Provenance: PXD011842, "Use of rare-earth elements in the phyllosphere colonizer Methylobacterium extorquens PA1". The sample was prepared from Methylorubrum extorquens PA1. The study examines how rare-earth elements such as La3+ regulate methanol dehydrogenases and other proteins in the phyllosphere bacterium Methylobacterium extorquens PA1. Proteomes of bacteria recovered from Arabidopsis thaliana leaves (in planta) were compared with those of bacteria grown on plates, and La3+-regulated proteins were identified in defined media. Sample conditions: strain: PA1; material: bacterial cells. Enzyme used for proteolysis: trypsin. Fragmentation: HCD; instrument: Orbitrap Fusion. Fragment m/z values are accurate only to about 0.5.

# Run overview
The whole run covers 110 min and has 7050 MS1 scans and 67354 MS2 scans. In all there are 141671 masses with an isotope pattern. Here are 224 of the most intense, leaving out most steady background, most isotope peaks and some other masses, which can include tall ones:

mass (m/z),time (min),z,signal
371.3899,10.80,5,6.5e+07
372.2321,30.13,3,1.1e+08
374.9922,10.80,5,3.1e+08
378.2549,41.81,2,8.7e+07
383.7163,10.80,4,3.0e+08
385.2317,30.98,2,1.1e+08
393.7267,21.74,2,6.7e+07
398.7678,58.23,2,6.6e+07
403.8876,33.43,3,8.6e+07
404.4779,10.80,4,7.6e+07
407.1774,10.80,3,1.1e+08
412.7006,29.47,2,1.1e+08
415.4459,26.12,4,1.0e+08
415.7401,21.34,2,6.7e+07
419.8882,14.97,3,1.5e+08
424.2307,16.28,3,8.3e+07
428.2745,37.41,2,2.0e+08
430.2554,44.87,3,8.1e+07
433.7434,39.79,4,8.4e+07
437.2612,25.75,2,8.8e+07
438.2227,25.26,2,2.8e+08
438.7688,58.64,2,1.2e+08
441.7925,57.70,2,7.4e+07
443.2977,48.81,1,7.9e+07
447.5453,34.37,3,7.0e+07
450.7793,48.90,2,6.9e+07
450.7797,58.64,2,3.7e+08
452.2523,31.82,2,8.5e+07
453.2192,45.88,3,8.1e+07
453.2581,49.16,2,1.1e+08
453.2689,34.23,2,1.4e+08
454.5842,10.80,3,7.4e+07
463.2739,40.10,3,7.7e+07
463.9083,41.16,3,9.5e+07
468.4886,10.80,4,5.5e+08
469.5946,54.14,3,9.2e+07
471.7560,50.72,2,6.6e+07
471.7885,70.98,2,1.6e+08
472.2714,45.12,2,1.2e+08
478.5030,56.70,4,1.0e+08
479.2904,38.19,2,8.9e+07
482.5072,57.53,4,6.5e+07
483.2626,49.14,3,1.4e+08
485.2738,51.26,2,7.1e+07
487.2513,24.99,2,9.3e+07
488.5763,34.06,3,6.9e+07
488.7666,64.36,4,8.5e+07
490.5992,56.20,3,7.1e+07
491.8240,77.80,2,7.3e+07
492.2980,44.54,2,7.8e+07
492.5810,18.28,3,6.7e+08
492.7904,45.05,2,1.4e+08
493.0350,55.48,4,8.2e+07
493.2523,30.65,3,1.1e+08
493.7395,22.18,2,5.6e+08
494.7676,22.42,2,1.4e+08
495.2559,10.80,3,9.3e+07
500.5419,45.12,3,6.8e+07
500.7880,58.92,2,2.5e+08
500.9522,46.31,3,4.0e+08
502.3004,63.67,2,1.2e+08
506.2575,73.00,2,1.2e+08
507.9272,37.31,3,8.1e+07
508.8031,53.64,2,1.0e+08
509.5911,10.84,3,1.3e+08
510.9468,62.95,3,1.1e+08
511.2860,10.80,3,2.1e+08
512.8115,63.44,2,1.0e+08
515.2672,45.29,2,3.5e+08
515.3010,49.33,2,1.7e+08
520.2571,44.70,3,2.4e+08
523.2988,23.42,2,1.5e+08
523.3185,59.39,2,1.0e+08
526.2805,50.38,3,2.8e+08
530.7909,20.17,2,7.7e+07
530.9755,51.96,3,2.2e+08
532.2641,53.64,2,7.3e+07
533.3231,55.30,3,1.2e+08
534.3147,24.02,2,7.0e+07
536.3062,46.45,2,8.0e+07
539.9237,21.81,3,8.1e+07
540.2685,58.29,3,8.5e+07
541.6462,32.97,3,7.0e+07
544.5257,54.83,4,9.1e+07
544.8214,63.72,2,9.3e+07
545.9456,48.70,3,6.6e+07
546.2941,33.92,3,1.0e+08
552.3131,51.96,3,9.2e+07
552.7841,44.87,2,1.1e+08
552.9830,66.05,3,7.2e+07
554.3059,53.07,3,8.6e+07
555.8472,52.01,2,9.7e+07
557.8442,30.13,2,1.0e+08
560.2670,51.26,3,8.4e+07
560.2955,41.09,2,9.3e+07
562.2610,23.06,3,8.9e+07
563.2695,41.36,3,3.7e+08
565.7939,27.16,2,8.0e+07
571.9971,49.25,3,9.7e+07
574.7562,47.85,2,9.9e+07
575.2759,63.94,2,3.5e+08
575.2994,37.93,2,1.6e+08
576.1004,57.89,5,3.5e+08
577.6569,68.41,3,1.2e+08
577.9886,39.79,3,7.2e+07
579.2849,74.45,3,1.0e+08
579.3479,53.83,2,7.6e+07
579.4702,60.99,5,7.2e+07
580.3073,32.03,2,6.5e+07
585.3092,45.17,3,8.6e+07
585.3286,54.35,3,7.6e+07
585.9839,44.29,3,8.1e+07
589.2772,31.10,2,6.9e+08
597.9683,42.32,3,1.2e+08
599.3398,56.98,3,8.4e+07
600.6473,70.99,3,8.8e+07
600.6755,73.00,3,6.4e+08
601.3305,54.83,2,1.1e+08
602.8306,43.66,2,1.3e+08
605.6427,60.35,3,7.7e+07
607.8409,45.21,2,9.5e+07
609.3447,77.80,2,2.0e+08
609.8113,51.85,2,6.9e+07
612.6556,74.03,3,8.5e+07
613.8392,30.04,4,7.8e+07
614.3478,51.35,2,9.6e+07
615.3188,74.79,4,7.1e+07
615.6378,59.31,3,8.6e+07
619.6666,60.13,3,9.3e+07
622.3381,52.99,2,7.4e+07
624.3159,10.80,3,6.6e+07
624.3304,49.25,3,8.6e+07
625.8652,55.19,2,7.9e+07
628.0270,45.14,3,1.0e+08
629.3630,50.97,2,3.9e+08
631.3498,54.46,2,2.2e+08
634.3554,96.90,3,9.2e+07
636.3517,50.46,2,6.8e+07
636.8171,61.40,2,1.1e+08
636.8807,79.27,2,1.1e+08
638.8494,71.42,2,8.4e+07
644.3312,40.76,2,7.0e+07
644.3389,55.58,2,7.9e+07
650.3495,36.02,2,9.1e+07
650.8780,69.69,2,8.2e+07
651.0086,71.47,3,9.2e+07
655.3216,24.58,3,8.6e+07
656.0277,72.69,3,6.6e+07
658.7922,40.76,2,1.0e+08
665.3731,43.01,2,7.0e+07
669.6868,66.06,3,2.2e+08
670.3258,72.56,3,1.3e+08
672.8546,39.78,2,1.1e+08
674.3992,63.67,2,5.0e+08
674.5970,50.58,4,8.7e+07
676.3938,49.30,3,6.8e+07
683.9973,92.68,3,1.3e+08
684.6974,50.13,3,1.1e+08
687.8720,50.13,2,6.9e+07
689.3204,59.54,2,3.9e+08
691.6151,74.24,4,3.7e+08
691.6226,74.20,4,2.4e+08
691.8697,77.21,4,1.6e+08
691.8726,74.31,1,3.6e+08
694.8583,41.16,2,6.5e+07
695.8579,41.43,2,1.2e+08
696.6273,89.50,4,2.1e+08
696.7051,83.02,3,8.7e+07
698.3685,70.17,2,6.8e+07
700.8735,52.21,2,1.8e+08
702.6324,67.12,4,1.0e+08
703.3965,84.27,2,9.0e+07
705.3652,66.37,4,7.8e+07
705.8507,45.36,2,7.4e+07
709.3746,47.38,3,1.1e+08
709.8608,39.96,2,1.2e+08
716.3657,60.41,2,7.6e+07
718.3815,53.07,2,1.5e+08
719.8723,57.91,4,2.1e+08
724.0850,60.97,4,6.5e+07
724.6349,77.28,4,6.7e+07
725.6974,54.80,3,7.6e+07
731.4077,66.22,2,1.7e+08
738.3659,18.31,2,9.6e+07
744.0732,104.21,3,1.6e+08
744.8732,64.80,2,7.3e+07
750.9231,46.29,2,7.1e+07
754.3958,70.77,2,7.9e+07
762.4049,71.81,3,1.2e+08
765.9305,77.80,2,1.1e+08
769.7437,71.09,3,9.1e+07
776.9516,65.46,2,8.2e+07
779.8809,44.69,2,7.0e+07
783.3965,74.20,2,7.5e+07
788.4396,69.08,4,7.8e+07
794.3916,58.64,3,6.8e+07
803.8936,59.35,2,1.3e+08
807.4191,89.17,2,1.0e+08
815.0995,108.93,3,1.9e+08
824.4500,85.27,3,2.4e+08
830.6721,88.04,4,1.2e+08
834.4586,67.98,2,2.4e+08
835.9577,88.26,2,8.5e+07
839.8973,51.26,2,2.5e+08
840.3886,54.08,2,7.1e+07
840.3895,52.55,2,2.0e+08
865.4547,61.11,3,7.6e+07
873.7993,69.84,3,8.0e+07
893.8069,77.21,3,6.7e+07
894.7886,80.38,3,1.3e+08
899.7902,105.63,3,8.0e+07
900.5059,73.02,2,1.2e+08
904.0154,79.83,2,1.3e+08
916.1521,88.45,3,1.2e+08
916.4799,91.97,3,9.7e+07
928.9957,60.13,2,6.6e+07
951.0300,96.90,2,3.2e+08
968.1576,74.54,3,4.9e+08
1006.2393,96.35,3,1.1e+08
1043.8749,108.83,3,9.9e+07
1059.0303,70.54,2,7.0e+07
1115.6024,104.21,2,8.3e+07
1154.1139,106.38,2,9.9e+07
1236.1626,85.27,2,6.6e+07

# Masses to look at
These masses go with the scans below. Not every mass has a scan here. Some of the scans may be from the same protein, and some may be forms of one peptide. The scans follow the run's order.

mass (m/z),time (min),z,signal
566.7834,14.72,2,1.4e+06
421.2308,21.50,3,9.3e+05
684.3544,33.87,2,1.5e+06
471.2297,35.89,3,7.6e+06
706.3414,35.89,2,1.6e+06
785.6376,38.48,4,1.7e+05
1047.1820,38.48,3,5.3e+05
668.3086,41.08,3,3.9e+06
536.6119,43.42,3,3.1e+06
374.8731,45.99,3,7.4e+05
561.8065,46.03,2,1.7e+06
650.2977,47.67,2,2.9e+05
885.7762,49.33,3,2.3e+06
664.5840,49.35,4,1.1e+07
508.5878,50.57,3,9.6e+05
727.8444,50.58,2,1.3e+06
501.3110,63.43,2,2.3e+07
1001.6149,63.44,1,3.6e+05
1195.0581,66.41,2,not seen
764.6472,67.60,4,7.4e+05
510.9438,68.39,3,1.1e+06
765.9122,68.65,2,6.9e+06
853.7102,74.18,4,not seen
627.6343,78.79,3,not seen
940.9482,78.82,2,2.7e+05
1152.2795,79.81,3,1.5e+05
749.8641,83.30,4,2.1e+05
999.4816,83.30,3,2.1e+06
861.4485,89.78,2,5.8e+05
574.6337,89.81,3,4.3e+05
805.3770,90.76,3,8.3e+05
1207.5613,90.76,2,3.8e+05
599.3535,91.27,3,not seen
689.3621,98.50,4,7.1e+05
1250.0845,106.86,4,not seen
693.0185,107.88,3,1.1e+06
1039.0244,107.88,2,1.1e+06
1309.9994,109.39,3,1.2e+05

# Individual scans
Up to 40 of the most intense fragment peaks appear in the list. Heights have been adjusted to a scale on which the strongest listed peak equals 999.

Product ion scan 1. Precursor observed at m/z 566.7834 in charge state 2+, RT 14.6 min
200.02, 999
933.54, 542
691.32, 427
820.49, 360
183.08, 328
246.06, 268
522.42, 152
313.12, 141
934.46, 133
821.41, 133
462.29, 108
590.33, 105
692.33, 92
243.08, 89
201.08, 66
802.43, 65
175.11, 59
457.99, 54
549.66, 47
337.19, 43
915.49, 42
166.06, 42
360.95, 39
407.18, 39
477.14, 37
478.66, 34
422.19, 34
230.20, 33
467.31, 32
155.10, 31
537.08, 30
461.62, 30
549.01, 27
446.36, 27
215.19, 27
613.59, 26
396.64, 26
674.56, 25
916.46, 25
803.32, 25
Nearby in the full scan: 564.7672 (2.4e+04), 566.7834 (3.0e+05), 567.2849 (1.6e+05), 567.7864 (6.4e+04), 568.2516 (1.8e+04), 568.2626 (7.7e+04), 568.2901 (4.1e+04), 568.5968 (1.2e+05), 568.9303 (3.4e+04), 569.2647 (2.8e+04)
Peaks accounted for:
175.11	y1
246.06	y2
462.29	y4
590.33	y5
691.32	y6
820.49	y7
933.54	y8
467.31	y8 2+
200.02	b2
313.12	b3
802.43	y7-H2O
915.49	y8-H2O
522.42	y9-H2O 2+
183.08	b2-NH3
692.33	y6 iso1
821.41	y7 iso1
934.46	y8 iso1
Proposed peptides: {"AQIETQTDAR": "secure"}
Protein: Uncharacterized protein (TK0001_4459, A0A2N9AUQ4, Methylorubrum extorquens)

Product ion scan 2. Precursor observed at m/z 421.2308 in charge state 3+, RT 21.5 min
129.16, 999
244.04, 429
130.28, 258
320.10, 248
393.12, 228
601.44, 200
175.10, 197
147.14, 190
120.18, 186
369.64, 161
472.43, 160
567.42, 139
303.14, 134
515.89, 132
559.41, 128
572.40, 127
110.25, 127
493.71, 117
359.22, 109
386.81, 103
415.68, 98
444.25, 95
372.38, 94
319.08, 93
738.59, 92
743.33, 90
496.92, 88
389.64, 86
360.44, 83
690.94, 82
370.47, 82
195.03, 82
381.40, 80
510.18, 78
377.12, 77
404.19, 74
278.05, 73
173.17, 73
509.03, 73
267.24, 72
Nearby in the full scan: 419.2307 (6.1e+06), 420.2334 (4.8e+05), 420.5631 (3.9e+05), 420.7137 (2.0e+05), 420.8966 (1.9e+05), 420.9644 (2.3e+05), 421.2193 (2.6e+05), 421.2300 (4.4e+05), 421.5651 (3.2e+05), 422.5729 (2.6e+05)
Peaks accounted for:
147.14	y1
244.04	y2
444.25	y4
572.40	y5
493.71	y9 2+
567.42	y10 2+
510.18	b9 2+
129.16	y1-H2O
120.18	immonium F
Proposed peptides: {"KFGDELKAEPK": "secure"}
Protein: MxaK protein (KEC54_23230, A0AAX3WD37, Methylorubrum extorquens)

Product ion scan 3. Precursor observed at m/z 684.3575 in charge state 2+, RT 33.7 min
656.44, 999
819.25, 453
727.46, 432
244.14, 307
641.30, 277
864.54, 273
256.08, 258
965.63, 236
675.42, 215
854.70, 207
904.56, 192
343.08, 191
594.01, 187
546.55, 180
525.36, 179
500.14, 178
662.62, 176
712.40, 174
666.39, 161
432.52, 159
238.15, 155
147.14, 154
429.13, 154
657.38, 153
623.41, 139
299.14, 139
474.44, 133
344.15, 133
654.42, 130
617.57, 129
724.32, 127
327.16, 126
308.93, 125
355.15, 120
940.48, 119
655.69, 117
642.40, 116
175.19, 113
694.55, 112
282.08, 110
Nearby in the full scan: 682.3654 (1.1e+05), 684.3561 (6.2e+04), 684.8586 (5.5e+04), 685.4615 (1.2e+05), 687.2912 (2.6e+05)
Peaks accounted for:
175.19	y1
656.44	y6
727.46	y7
864.54	y8
965.63	y9
256.08	b3
641.30	b6
712.40	b7
238.15	b3-H2O
623.41	b6-H2O
675.42	precursor-H2O 2+
642.40	b6 iso1
657.38	y6 iso1
Proposed peptides: {"PSAFTHAPSPSLR": "secure"}
Protein: MxaK protein (KEC54_23230, A0AAX3WD37, Methylorubrum extorquens)

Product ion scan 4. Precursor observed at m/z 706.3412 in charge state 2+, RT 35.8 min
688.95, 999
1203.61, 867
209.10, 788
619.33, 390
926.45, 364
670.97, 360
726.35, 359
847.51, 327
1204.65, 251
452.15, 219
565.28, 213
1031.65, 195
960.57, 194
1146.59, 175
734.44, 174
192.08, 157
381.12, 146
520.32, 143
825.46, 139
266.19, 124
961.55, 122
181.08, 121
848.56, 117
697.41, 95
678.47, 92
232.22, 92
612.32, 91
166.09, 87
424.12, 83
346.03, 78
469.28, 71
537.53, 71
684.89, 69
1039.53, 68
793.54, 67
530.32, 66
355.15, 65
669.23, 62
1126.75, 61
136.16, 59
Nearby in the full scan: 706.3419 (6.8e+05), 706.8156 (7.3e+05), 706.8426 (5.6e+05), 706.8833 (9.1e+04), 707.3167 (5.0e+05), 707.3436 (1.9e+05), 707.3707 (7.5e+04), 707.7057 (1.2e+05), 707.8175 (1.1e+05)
Peaks accounted for:
232.22	y2
520.32	y4
619.33	y5
734.44	y6
847.51	y7
960.57	y8
1031.65	y9
1146.59	y10
1203.61	y11
670.97	y12 2+
209.10	b2
266.19	b3
381.12	b4
452.15	b5
565.28	b6
678.47	b7
793.54	b8
192.08	b2-NH3
181.08	a2
424.12	y7 2+ or a5
697.41	precursor-H2O 2+
848.56	y7 iso1
961.55	y8 iso1
1204.65	y11 iso1
Proposed peptides: {"AHGDALLDVC(cam)QGR": "secure"}
Protein: CYTH domain-containing protein (Mchl_0832, B7L0M7, Methylorubrum extorquens)

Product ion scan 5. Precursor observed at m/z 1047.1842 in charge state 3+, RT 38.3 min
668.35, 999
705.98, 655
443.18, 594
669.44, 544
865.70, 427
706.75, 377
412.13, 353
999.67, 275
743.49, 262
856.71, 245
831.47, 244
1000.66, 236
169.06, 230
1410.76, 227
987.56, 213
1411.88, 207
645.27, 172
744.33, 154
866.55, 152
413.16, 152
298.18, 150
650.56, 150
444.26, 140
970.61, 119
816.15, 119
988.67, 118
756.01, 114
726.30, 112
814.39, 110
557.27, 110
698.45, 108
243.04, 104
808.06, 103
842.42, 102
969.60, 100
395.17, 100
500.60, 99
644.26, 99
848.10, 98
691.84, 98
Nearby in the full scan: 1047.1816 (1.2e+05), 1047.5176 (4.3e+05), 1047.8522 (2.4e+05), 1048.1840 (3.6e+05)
Peaks accounted for:
443.18	y4
668.35	y6
831.47	y7
999.67	y9
1410.76	y13
705.98	y13 2+
987.56	b10
816.15	b17 2+
865.70	b18 2+
814.39	y7-NH3
969.60	b10-H2O
970.61	b10-NH3
557.27	b6-H2O or y10 2+
444.26	y4 iso1
669.44	y6 iso1
988.67	b10 iso1
1411.88	y13 iso1
Proposed peptides: {"EVTTGSVNKAPSSNSGNVPAENPAYPQPAQK": "probable"}
Protein: Uncharacterized protein (TK0001_4459, A0A2N9AUQ4, Methylorubrum extorquens)

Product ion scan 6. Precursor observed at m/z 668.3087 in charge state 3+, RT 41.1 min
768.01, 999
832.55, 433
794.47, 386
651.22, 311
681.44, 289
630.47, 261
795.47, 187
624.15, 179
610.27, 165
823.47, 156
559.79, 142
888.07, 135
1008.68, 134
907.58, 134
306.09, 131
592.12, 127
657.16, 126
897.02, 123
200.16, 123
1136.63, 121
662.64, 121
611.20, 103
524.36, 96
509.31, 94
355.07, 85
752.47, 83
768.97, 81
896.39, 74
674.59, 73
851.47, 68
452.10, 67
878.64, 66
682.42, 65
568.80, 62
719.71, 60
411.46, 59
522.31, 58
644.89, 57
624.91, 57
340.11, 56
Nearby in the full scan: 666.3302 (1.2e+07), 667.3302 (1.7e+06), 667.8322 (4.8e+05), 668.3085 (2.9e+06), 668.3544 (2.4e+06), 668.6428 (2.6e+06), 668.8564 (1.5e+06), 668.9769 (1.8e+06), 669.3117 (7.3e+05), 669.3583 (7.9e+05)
Peaks accounted for:
522.31	y4
651.22	y5
752.47	y6
851.47	y7
719.71	y12 2+
768.01	y13 2+
832.55	y14 2+
896.39	y15 2+
630.47	y16 3+
340.11	b3
823.47	y14-H2O 2+
452.10	b4-NH3
662.64	precursor-H2O 3+
Proposed peptides: {"NPQEPGRDEEVTEAFER": "secure"}
Protein: CYTH domain-containing protein (Mchl_0832, B7L0M7, Methylorubrum extorquens)

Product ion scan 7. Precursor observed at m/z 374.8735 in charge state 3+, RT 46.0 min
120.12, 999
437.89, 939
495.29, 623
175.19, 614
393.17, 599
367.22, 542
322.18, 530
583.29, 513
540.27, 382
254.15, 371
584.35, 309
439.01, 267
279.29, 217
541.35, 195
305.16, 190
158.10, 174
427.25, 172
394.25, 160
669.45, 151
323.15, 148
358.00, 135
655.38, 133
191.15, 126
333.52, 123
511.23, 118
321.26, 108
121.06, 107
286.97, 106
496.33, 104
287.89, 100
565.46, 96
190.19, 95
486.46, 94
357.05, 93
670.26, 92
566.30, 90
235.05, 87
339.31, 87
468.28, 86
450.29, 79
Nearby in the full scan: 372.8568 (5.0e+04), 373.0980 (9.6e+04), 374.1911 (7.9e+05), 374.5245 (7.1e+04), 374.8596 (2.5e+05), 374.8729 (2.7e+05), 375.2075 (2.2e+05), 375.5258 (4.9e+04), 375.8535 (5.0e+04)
Peaks accounted for:
175.19	y1
322.18	y2
393.17	y3
540.27	y4
655.38	y5
254.15	b2
367.22	b3
468.28	b4
583.29	b5
158.10	y1-NH3
305.16	y2-NH3
450.29	b4-H2O
339.31	a3
120.12	immonium F
394.25	y3 iso1
Proposed peptides: {"RPITDFAFR": "secure"}
Protein: Nitroreductase family protein (KEC54_25515, A0AAX3WDR6, Methylorubrum extorquens)

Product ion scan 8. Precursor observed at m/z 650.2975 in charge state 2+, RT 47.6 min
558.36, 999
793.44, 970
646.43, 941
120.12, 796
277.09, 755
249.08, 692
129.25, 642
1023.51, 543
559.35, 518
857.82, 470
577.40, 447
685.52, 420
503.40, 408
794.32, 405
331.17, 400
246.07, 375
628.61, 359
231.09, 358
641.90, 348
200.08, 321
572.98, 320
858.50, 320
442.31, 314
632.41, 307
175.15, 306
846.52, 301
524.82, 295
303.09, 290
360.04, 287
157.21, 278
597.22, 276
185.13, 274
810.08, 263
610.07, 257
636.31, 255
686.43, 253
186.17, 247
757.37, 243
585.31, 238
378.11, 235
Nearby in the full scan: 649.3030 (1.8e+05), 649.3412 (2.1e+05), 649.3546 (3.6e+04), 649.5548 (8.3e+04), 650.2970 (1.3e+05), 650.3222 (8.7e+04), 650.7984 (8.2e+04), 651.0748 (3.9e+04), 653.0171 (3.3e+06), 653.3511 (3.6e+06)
Peaks accounted for:
175.15	y1
246.07	y2
559.35	y5
646.43	y6
793.44	y7
1023.51	y9
277.09	b2
378.11	b3
157.21	y1-H2O
360.04	b3-H2O
636.31	b5-H2O
249.08	a2
794.32	y7 iso1
Proposed peptides: {"FETEFSPTDAR": "secure"}
Protein: 2,4-dihydroxyhept-2-ene-1,7-dioic acid aldolase (BK022_23000, A0A1S1P4P7, Methylorubrum extorquens)

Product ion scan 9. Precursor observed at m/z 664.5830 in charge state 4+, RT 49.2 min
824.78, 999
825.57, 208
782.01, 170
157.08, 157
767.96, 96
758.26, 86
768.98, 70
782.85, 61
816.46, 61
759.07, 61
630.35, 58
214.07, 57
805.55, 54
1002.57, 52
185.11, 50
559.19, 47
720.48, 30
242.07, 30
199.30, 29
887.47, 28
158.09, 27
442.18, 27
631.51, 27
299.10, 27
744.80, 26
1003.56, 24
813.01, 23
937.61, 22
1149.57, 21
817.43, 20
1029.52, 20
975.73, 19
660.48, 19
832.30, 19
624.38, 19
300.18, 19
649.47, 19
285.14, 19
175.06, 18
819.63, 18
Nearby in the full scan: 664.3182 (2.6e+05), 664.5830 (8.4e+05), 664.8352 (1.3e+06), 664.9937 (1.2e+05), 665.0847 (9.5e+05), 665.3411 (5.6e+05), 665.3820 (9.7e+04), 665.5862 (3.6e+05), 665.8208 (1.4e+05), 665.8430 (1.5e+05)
Peaks accounted for:
767.96	y13 2+
720.48	y18 3+
758.26	y19 3+
782.01	y20 3+
805.55	y21 3+
824.78	y22 3+
185.11	b2
242.07	b3
887.47	y15-H2O 2+
214.07	a3
157.08	a2 or y1-H2O
Proposed peptides: {"ALGAAIRNPQEPGRDEEVTEAFER": "probable"}
Protein: CYTH domain-containing protein (Mchl_0832, B7L0M7, Methylorubrum extorquens)

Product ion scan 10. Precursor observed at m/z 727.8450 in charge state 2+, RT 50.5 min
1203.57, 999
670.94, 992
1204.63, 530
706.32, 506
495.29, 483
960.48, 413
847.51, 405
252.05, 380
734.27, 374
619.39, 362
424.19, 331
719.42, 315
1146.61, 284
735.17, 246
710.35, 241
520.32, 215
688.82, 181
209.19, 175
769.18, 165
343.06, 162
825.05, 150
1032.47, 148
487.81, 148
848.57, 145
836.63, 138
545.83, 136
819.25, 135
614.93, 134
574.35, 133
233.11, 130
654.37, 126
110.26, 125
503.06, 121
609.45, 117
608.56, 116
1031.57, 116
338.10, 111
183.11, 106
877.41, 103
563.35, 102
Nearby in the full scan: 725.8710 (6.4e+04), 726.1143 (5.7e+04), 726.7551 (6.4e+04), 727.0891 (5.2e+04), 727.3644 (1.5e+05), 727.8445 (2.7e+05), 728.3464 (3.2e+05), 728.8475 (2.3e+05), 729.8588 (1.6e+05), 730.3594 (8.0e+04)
Relative to scan 4, the neutral mass is about 43.01 Da heavier. Recurring here: that scan's y5, y6, y7, y8, y9, y10, y11 and y12 2+. Shifted by that mass: scan 4's b2 to 252.05, b4 to 424.19, b5 to 495.29, b6 to 608.56, b8 to 836.63.
Peaks accounted for:
520.32	y4
619.39	y5
734.27	y6
847.51	y7
960.48	y8
1031.57	y9
1146.61	y10
1203.57	y11
670.94	y12 2+
252.05	b2
424.19	b4
495.29	b5
608.56	b6
836.63	b8
110.26	immonium H
848.57	y7 iso1
1204.63	y11 iso1
Proposed peptides: {"(carb)-AHGDALLDVC(cam)QGR": "probable"}
Protein: CYTH domain-containing protein (Mchl_0832, B7L0M7, Methylorubrum extorquens)

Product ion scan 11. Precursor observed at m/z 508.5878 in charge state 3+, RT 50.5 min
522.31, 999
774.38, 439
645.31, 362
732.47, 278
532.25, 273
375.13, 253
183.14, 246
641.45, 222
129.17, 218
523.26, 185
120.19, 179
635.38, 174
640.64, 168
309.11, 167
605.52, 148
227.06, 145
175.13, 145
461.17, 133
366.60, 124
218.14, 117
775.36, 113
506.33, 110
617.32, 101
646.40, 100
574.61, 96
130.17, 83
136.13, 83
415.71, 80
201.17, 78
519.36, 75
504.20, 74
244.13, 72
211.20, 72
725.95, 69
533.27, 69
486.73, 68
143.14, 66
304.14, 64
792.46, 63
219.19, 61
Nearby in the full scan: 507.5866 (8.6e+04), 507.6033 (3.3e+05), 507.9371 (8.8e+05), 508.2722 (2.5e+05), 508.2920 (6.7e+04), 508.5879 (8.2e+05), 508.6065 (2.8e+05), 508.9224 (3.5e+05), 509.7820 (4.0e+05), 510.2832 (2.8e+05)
Peaks accounted for:
175.13	y1
304.14	y2
375.13	y3
522.31	y4
635.38	y5
732.47	y6
366.60	y6 2+
227.06	b2
792.46	b7
504.20	y4-H2O
617.32	y5-H2O
461.17	b4-H2O
532.25	b5-H2O
645.31	b6-H2O
774.38	b7-H2O
120.19	immonium F
533.27	b5-H2O iso1
646.40	b6-H2O iso1
775.36	b7-H2O iso1
Proposed peptides: {"EPDHAIEPIFAER": "secure"}
Protein: Nitroreductase family protein (KEC54_25515, A0AAX3WDR6, Methylorubrum extorquens)

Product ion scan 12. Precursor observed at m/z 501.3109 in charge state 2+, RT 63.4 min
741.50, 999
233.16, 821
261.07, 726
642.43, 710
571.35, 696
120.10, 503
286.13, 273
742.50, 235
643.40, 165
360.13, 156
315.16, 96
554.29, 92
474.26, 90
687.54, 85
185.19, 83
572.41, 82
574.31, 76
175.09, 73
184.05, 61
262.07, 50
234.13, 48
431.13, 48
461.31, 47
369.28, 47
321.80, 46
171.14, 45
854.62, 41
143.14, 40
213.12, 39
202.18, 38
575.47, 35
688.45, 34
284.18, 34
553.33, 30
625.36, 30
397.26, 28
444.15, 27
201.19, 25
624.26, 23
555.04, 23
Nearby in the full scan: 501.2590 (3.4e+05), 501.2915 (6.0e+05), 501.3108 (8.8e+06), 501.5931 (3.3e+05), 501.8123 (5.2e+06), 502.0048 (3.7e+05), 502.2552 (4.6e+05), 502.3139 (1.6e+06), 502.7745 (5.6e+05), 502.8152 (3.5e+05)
Peaks accounted for:
175.09	y1
474.26	y4
571.35	y5
286.13	y5 2+
642.43	y6
321.80	y6 2+
741.50	y7
854.62	y8
261.07	b2
360.13	b3
431.13	b4
369.28	y3-H2O
553.33	y5-H2O
554.29	y5-NH3
624.26	y6-H2O
625.36	y6-NH3
233.16	a2
572.41	y5 iso1
643.40	y6 iso1
742.50	y7 iso1
Proposed peptides: {"FLVAPSLVR": "secure"}
Protein: CYTH domain-containing protein (Mchl_0832, B7L0M7, Methylorubrum extorquens)

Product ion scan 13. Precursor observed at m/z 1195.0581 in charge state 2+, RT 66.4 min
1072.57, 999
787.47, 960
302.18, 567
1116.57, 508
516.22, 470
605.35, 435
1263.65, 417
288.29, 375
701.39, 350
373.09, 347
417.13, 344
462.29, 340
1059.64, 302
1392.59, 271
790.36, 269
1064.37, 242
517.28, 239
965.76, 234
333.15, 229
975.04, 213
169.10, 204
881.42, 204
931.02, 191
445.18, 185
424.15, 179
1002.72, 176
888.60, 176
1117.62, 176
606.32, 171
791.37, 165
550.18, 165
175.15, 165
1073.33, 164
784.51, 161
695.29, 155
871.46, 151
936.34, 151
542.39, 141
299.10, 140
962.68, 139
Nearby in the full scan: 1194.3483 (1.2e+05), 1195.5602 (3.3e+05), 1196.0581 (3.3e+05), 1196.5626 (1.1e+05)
Peaks accounted for:
175.15	y1
288.29	y2
417.13	y3
787.47	y6
888.60	y7
1002.72	y8
1059.64	y9
1116.57	y10
1263.65	y11
1392.59	y12
931.02	y17 2+
1072.57	y20 2+
871.46	y7-NH3
965.76	y18-H2O 2+
424.15	b5-H2O
784.51	a9
1117.62	y10 iso1
Proposed peptides: {"GSTPVSGPENAEFGGNTPC(cam)LEIR": "secure"}
Protein: MBL fold metallo-hydrolase (BK022_16430, A0A1S1P440, Methylorubrum extorquens)

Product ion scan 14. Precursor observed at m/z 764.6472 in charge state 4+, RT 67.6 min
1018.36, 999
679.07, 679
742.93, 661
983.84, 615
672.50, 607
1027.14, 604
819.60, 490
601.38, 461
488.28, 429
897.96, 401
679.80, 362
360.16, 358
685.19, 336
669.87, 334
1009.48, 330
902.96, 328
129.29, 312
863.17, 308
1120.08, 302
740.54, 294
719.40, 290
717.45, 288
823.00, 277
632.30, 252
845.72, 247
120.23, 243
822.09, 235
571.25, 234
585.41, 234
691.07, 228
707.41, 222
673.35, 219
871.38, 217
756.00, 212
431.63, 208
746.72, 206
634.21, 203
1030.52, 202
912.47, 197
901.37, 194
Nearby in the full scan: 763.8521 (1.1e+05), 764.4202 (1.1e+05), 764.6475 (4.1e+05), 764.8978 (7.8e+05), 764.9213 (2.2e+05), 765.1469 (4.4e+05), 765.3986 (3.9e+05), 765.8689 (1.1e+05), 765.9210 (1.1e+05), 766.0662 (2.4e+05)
Peaks accounted for:
360.16	y3
488.28	y4
601.38	y5
672.50	y6
819.60	y7
634.21	y19 3+
719.40	y22 3+
901.37	b8
691.07	b13 2+
912.47	b18 2+
983.84	b20 2+
1027.14	b21 2+
685.19	b21 3+
746.72	b23 3+
632.30	a6 or b19 3+
120.23	immonium F
673.35	y6 iso1
Proposed peptides: {"MKVGDELKPSASHSLDAGAASLAFALQANR": "probable"}
Protein: Nitroreductase family protein (KEC54_25515, A0AAX3WDR6, Methylorubrum extorquens)

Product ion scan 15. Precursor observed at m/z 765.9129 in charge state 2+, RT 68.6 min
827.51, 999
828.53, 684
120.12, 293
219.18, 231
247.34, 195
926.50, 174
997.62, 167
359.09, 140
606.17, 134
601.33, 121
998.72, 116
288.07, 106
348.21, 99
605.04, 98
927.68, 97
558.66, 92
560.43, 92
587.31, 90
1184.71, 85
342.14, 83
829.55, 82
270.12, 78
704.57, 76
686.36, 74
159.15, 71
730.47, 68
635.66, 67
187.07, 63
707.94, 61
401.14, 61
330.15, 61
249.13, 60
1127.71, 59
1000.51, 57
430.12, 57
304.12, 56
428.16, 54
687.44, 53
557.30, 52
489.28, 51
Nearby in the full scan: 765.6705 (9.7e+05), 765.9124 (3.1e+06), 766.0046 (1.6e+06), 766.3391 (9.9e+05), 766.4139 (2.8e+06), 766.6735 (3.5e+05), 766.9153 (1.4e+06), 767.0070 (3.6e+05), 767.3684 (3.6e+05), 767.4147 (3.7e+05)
Peaks accounted for:
288.07	y2
401.14	y3
601.33	y5
730.47	y6
827.51	y7
926.50	y8
997.62	y9
247.34	b2
348.21	b3
605.04	b6
704.57	b7
270.12	y2-H2O
330.15	b3-H2O
587.31	b6-H2O
686.36	b7-H2O
219.18	a2
120.12	immonium F
828.53	y7 iso1
927.68	y8 iso1
998.72	y9 iso1
Proposed peptides: {"VFTGEAVPEAELLR": "secure"}
Protein: Nitroreductase family protein (KEC54_25515, A0AAX3WDR6, Methylorubrum extorquens)

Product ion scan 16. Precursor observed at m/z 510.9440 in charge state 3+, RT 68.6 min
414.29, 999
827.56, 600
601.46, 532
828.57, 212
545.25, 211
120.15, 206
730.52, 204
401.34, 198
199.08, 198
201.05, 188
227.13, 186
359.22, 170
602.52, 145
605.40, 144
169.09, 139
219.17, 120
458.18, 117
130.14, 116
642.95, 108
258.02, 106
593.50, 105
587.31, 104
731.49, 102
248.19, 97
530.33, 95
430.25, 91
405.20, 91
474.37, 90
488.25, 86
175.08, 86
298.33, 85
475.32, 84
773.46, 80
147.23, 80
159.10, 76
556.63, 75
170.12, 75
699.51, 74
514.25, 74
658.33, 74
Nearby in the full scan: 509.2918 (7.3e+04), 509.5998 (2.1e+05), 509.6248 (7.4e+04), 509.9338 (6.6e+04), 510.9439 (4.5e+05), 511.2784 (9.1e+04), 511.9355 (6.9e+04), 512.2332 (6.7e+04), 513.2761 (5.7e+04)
The same neutral mass as scan 15, at another charge and at about the same time. Recurring here: scan 15's b6, y3, y5, y6 and y7.
Peaks accounted for:
175.08	y1
401.34	y3
530.33	y4
601.46	y5
730.52	y6
827.56	y7
414.29	y7 2+
642.95	y12 2+
405.20	b4
605.40	b6
587.31	b6-H2O
219.17	a2
120.15	immonium F
602.52	y5 iso1
731.49	y6 iso1
828.57	y7 iso1
Proposed peptides: {"VFTGEAVPEAELLR": "secure"}
Protein: Nitroreductase family protein (KEC54_25515, A0AAX3WDR6, Methylorubrum extorquens)

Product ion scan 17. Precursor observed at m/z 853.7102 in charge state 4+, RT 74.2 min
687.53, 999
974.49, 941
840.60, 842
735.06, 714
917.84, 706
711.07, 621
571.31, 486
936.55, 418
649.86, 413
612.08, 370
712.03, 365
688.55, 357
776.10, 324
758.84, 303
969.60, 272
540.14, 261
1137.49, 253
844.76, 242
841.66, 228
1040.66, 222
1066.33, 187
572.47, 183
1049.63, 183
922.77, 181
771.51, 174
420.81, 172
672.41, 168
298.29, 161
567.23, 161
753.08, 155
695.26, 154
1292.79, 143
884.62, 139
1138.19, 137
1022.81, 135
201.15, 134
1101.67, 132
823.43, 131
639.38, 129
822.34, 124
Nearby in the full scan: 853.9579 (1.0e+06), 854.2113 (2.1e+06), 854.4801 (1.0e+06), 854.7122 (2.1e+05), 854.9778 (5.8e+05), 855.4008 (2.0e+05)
Peaks accounted for:
571.31	y5
672.41	y6
840.60	y8
420.81	y8 2+
969.60	y9
1040.66	y10
776.10	b15 2+
917.84	b18 2+
612.08	b18 3+
974.49	b19 2+
649.86	b19 3+
687.53	b20 3+
1101.67	b22 2+
735.06	b22 3+
1137.49	b23 2+
758.84	b23 3+
823.43	y8-NH3
922.77	y19-H2O 2+
1066.33	b21 2+ or y32 3+
572.47	y5 iso1
841.66	y8 iso1
Proposed peptides: {"DTPARPPEPPKPAPVPDALLAAAVAEPATPPETK": "probable"}
Protein: CYTH domain-containing protein (Mchl_0832, B7L0M7, Methylorubrum extorquens)

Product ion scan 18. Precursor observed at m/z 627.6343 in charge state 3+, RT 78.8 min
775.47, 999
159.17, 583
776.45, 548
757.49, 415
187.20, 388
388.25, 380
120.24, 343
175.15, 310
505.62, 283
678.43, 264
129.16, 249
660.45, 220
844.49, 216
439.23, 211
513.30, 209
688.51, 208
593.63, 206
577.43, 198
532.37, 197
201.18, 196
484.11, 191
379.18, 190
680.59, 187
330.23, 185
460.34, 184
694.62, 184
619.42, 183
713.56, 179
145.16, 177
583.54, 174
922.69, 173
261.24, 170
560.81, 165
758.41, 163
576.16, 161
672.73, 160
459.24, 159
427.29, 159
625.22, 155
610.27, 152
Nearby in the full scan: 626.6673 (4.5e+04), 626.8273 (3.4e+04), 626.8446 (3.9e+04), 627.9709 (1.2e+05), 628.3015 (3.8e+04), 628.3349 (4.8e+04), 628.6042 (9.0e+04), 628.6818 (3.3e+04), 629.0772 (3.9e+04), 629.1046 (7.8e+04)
Peaks accounted for:
175.15	y1
577.43	y5
678.43	y6
775.47	y7
187.20	b2
688.51	b13 2+
660.45	y6-H2O
159.17	a2
388.25	y7 2+ or b7 2+
757.49	y7-H2O or b7-H2O
120.24	immonium F
776.45	y7 iso1
Proposed peptides: {"SVEAEMQAEMPTAFIAR": "probable"}
Protein: MBL fold metallo-hydrolase (BK022_16430, A0A1S1P440, Methylorubrum extorquens)

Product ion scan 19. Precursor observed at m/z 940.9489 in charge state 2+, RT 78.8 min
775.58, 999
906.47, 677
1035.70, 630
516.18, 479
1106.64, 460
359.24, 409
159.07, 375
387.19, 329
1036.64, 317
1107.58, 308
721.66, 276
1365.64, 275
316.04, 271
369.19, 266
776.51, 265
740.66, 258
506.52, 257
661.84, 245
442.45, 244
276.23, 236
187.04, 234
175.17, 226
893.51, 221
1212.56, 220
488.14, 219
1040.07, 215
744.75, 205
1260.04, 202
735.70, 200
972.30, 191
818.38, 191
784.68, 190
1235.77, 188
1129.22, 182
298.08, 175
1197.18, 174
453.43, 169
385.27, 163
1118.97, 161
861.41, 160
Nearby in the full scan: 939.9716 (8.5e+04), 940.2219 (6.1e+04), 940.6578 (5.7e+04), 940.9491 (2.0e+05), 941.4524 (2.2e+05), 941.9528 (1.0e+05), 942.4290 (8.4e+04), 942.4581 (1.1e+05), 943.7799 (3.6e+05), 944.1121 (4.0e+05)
The same neutral mass as scan 18, in a different charge state and at about the same time. Recurring here: scan 18's b2, y1 and y7.
Peaks accounted for:
175.17	y1
359.24	y3
506.52	y4
775.58	y7
906.47	y8
1035.70	y9
1106.64	y10
1365.64	y12
187.04	b2
316.04	b3
387.19	b4
516.18	b5
298.08	b3-H2O
369.19	b4-H2O
159.07	a2
818.38	a8
488.14	a5 or y4-H2O
776.51	y7 iso1
1036.64	y9 iso1
1107.58	y10 iso1
Proposed peptides: {"SVEAEMQAEMPTAFIAR": "secure"}
Protein: MBL fold metallo-hydrolase (BK022_16430, A0A1S1P440, Methylorubrum extorquens)

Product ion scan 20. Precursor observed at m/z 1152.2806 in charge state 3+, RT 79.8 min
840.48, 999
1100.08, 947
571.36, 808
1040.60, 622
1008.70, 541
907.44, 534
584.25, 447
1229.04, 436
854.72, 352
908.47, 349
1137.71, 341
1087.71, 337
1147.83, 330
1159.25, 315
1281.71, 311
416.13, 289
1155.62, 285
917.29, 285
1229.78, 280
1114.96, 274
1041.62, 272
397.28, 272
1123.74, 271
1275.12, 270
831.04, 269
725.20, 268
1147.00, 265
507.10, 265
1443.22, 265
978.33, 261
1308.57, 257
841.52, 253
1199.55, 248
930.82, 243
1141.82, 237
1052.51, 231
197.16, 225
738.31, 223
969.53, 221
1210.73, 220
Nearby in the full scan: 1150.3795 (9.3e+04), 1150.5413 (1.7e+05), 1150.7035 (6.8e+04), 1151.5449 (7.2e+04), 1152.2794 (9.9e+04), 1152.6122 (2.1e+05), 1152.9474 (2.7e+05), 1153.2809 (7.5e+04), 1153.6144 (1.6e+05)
Peaks accounted for: nothing assigned
Proposed peptides: not identified

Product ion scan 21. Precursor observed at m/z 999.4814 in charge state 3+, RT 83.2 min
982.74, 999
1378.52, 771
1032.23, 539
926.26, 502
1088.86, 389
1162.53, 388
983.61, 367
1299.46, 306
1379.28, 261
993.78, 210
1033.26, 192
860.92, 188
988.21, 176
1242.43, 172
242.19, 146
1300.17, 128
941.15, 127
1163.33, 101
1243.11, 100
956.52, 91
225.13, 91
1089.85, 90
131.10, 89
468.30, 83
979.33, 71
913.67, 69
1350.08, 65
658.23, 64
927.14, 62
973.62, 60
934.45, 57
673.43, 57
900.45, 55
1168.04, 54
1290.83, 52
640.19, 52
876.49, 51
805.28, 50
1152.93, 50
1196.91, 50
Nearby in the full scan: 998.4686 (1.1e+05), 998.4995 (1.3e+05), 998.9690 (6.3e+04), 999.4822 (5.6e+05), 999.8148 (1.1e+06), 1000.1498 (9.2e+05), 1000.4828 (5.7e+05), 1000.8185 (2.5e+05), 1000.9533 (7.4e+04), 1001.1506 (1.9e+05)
Peaks accounted for:
673.43	y12 2+
926.26	y17 2+
982.74	y18 2+
1032.23	y19 2+
1088.86	y20 2+
1162.53	y21 2+
1242.43	y22 2+
1299.46	y23 2+
1350.08	y24 2+
242.19	b2
934.45	b8
1152.93	y21-H2O 2+
225.13	b2-NH3
1378.52	b12 or y25 2+
993.78	precursor-H2O 3+
Proposed peptides: {"LQGTNC(cam)FLVLMTGSEGAMAEERTEVPR": "probable"}
Protein: CYTH domain-containing protein (Mchl_0832, B7L0M7, Methylorubrum extorquens)

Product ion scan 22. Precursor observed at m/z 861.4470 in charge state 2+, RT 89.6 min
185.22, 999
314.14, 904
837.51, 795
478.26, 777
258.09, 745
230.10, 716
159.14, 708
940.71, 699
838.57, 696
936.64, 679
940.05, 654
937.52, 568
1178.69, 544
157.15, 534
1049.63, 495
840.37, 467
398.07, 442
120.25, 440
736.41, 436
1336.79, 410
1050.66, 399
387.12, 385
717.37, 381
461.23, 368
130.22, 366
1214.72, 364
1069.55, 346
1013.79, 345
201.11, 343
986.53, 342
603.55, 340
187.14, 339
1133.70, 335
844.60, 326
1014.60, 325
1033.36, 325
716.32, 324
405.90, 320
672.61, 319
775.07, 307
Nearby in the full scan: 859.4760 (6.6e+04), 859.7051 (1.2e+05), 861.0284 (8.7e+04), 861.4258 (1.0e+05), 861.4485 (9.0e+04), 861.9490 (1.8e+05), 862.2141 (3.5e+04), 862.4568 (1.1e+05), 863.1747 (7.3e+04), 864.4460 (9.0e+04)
Peaks accounted for:
478.26	y4
837.51	y7
936.64	y8
1049.63	y9
258.09	b2
387.12	b3
157.15	y1-H2O
230.10	a2
120.25	immonium F
1050.66	y9 iso1
Proposed peptides: {"WAEGTGALVFLVSSER": "probable"}
Protein: Nitroreductase family protein (KEC54_25515, A0AAX3WDR6, Methylorubrum extorquens)

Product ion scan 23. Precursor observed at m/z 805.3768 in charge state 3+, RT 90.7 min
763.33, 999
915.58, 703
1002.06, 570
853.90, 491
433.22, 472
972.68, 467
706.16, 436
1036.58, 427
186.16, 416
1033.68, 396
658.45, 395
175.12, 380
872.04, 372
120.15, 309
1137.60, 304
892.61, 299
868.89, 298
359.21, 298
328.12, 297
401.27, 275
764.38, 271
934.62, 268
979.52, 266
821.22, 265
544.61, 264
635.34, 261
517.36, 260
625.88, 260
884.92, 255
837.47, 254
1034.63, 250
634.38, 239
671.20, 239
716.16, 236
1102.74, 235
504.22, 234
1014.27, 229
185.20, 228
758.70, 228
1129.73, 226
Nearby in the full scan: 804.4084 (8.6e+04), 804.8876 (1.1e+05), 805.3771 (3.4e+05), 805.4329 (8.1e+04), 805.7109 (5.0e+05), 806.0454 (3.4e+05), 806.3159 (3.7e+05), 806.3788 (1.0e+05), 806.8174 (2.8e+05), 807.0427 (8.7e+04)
Peaks accounted for:
175.12	y1
433.22	y3
504.22	y4
635.34	y5
706.16	y6
763.33	y7
892.61	y8
979.52	y9
1036.58	y10
1137.60	y11
821.22	b7
934.62	b8
1033.68	b9
517.36	b9 2+
625.88	y12-H2O 2+
1129.73	b10-NH3
120.15	immonium F
764.38	y7 iso1
1034.63	b9 iso1
Proposed peptides: {"LQGTNC(cam)FLVLMTGSEGAMAEER": "secure"}
Protein: CYTH domain-containing protein (Mchl_0832, B7L0M7, Methylorubrum extorquens)

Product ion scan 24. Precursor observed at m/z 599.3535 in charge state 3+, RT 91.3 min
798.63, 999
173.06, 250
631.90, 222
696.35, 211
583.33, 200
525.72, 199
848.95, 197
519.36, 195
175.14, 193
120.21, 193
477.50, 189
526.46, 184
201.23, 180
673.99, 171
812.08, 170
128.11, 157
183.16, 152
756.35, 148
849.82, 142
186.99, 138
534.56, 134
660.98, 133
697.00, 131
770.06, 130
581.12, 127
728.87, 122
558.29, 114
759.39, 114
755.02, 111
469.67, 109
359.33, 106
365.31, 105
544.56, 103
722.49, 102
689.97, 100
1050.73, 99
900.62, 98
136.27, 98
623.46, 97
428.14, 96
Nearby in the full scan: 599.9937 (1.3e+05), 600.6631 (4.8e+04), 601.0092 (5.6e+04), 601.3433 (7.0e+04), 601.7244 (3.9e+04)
Peaks accounted for:
175.14	y1
428.14	y3
477.50	y8 2+
1050.73	y9
631.90	y11 2+
696.35	y12 2+
770.06	y13 2+
798.63	y14 2+
848.95	y15 2+
201.23	b2
183.16	b2-H2O
173.06	a2
120.21	immonium F
Proposed peptides: {"VTGFEVLPLALLDRPR": "secure"}
Protein: Cobaltochelatase subunit CobN (cobN, A0AAX3WMB1, Methylorubrum extorquens)

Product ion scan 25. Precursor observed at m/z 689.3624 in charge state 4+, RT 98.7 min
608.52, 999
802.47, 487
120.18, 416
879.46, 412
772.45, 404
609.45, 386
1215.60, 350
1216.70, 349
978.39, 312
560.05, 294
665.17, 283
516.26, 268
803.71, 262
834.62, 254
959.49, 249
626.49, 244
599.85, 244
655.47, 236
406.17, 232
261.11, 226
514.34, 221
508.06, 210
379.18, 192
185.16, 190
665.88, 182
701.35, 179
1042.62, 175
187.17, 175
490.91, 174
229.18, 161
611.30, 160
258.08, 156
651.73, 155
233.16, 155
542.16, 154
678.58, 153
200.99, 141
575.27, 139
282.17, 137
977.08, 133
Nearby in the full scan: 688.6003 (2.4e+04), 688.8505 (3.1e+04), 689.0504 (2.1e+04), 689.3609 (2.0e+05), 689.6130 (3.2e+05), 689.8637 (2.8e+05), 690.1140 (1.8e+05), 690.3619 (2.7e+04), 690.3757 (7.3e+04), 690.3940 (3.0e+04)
Peaks accounted for:
379.18	y3
516.26	y4
560.05	y9 2+
1215.60	y10
608.52	y10 2+
977.08	y17 2+
651.73	y17 3+
261.11	b2
542.16	b5
802.47	b7
1042.62	b19-H2O 2+
233.16	a2
514.34	a5
655.47	b6 or b12-H2O 2+
120.18	immonium F
Proposed peptides: {"LFSPPLFPVTLDVLPC(cam)SFAHHGFR": "probable"}
Protein: MBL fold metallo-hydrolase (BK022_16430, A0A1S1P440, Methylorubrum extorquens)

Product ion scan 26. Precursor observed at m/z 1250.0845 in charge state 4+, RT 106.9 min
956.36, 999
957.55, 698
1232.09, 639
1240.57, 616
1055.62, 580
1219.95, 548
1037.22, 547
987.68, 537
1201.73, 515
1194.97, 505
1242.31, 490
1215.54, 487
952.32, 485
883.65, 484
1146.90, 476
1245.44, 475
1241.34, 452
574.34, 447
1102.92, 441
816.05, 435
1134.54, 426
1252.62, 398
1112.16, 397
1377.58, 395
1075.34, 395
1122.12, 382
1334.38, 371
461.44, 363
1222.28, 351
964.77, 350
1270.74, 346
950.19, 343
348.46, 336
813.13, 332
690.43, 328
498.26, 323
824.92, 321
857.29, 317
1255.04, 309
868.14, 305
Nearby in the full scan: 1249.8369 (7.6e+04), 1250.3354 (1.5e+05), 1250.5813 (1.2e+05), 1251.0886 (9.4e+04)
Peaks accounted for: nothing assigned
Proposed peptides: no reliable match

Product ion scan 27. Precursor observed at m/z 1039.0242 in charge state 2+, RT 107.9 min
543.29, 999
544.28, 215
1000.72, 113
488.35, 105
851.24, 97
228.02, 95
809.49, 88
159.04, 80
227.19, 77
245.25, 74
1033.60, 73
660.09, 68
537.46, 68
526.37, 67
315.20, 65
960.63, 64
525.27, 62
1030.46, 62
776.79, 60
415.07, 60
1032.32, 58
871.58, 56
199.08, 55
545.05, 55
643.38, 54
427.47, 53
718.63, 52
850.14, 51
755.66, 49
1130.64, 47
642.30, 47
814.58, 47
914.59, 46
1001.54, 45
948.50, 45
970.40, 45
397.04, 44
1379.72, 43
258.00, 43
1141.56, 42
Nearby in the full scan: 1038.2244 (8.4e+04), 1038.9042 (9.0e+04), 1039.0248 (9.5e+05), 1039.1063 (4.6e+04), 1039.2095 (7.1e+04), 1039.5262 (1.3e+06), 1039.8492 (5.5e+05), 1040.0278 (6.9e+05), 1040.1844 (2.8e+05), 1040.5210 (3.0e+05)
Peaks accounted for:
543.29	y5
642.30	y6
755.66	y7
1130.64	y10
258.00	y2-NH3
525.27	y5-H2O
526.37	y5-NH3
228.02	a3
544.28	y5 iso1
Proposed peptides: {"GTPEWQTFFDLLVPGNQK": "probable"}
Protein: Nitroreductase family protein (KEC54_25515, A0AAX3WDR6, Methylorubrum extorquens)

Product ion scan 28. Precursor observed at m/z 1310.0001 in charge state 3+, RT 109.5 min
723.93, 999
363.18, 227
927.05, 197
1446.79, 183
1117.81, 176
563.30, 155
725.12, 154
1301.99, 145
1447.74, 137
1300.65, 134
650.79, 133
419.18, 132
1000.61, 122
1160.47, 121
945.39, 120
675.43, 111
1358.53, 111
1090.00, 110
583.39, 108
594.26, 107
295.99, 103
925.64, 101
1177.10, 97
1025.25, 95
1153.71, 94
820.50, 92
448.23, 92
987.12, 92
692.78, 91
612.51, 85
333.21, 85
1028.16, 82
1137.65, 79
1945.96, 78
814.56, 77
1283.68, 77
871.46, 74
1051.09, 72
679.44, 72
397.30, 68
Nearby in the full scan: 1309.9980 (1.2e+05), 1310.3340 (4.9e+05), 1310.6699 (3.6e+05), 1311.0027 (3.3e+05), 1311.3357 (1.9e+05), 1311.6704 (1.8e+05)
Peaks accounted for:
363.18	y3
563.30	y5
820.50	y8
1153.71	y10
1446.79	y13
723.93	y13 2+
419.18	b3
594.26	b11 2+
1300.65	b12
650.79	b12 2+
1025.25	b20 2+
1117.81	b22 2+
871.46	b8-NH3
1283.68	b12-NH3
675.43	y12 2+ or y6-NH3
945.39	b18-H2O 2+ or b18-NH3 2+
1447.74	y13 iso1
Proposed peptides: {"YVRPSGLDIVSLVFSDASAAQGFTPPVWFGAEVTTDK": "probable"}
Protein: CYTH domain-containing protein (Mchl_0832, B7L0M7, Methylorubrum extorquens)

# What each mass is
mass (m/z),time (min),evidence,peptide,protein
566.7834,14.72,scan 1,AQIETQTDAR,Uncharacterized protein (A0A2N9AUQ4)
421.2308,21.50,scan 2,KFGDELKAEPK,MxaK protein (A0AAX3WD37)
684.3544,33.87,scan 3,PSAFTHAPSPSLR,MxaK protein (A0AAX3WD37)
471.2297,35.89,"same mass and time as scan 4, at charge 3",AHGDALLDVC(cam)QGR,CYTH domain-containing protein (B7L0M7)
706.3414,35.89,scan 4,AHGDALLDVC(cam)QGR,CYTH domain-containing protein (B7L0M7)
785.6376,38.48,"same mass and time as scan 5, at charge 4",EVTTGSVNKAPSSNSGNVPAENPAYPQPAQK,Uncharacterized protein (A0A2N9AUQ4)
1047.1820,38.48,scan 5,EVTTGSVNKAPSSNSGNVPAENPAYPQPAQK,Uncharacterized protein (A0A2N9AUQ4)
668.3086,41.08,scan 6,NPQEPGRDEEVTEAFER,CYTH domain-containing protein (B7L0M7)
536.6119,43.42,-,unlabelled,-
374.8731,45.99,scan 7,RPITDFAFR,Nitroreductase family protein (A0AAX3WDR6)
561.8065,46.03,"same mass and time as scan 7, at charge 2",RPITDFAFR,Nitroreductase family protein (A0AAX3WDR6)
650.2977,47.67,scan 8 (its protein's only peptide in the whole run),FETEFSPTDAR,"2,4-dihydroxyhept-2-ene-1,7-dioic acid aldolase (A0A1S1P4P7) (rests on one peptide)"
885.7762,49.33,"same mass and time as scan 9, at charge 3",ALGAAIRNPQEPGRDEEVTEAFER,CYTH domain-containing protein (B7L0M7)
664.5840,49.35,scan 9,ALGAAIRNPQEPGRDEEVTEAFER,CYTH domain-containing protein (B7L0M7)
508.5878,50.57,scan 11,EPDHAIEPIFAER,Nitroreductase family protein (A0AAX3WDR6)
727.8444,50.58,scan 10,(carb)-AHGDALLDVC(cam)QGR,CYTH domain-containing protein (B7L0M7)
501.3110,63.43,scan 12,FLVAPSLVR,CYTH domain-containing protein (B7L0M7)
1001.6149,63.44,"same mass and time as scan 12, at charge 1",FLVAPSLVR,CYTH domain-containing protein (B7L0M7)
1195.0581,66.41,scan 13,GSTPVSGPENAEFGGNTPC(cam)LEIR,MBL fold metallo-hydrolase (A0A1S1P440)
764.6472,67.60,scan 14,MKVGDELKPSASHSLDAGAASLAFALQANR,Nitroreductase family protein (A0AAX3WDR6)
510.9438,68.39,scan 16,VFTGEAVPEAELLR,Nitroreductase family protein (A0AAX3WDR6)
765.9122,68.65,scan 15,VFTGEAVPEAELLR,Nitroreductase family protein (A0AAX3WDR6)
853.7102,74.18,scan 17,DTPARPPEPPKPAPVPDALLAAAVAEPATPPETK,CYTH domain-containing protein (B7L0M7)
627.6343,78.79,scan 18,SVEAEMQAEMPTAFIAR,MBL fold metallo-hydrolase (A0A1S1P440)
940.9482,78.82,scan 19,SVEAEMQAEMPTAFIAR,MBL fold metallo-hydrolase (A0A1S1P440)
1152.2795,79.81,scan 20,unlabelled,-
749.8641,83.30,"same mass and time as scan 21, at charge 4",LQGTNC(cam)FLVLMTGSEGAMAEERTEVPR,CYTH domain-containing protein (B7L0M7)
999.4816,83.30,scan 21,LQGTNC(cam)FLVLMTGSEGAMAEERTEVPR,CYTH domain-containing protein (B7L0M7)
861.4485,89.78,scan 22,WAEGTGALVFLVSSER,Nitroreductase family protein (A0AAX3WDR6)
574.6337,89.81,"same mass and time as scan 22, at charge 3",WAEGTGALVFLVSSER,Nitroreductase family protein (A0AAX3WDR6)
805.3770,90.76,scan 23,LQGTNC(cam)FLVLMTGSEGAMAEER,CYTH domain-containing protein (B7L0M7)
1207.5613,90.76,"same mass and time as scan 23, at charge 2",LQGTNC(cam)FLVLMTGSEGAMAEER,CYTH domain-containing protein (B7L0M7)
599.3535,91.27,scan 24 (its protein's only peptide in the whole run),VTGFEVLPLALLDRPR,cobN (rests on one peptide)
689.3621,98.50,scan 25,LFSPPLFPVTLDVLPC(cam)SFAHHGFR,MBL fold metallo-hydrolase (A0A1S1P440)
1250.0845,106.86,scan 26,unlabelled,-
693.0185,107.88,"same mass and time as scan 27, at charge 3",GTPEWQTFFDLLVPGNQK,Nitroreductase family protein (A0AAX3WDR6)
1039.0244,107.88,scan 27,GTPEWQTFFDLLVPGNQK,Nitroreductase family protein (A0AAX3WDR6)
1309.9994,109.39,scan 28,YVRPSGLDIVSLVFSDASAAQGFTPPVWFGAEVTTDK,CYTH domain-containing protein (B7L0M7)

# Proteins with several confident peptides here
- Scans 1 and 5: 2 peptides of Uncharacterized protein (TK0001_4459, A0A2N9AUQ4, Methylorubrum extorquens). These scans cover residues 2-11 and 59-89 of its 92 residues.
- Scans 2 and 3: 2 peptides of MxaK protein (KEC54_23230, A0AAX3WD37, Methylorubrum extorquens). These scans cover residues 2-14 and 184-194 of its 208 residues.
- Scans 4, 6, 9, 10, 12, 17, 21, 23 and 28: 8 peptides of CYTH domain-containing protein (Mchl_0832, B7L0M7, Methylorubrum extorquens). These scans cover residues 7-15, 43-82, 103-139, 193-226 and 317-340 of its 351 residues.
- Scans 7, 11, 14, 15, 16, 22 and 27: 6 peptides of Nitroreductase family protein (KEC54_25515, A0AAX3WDR6, Methylorubrum extorquens). These scans cover residues 12-24, 29-42, 67-130 and 187-195 of its 203 residues.
- Scans 13, 18, 19 and 25: 3 peptides of MBL fold metallo-hydrolase (BK022_16430, A0A1S1P440, Methylorubrum extorquens). These scans cover residues 21-43, 120-143 and 259-275 of its 301 residues.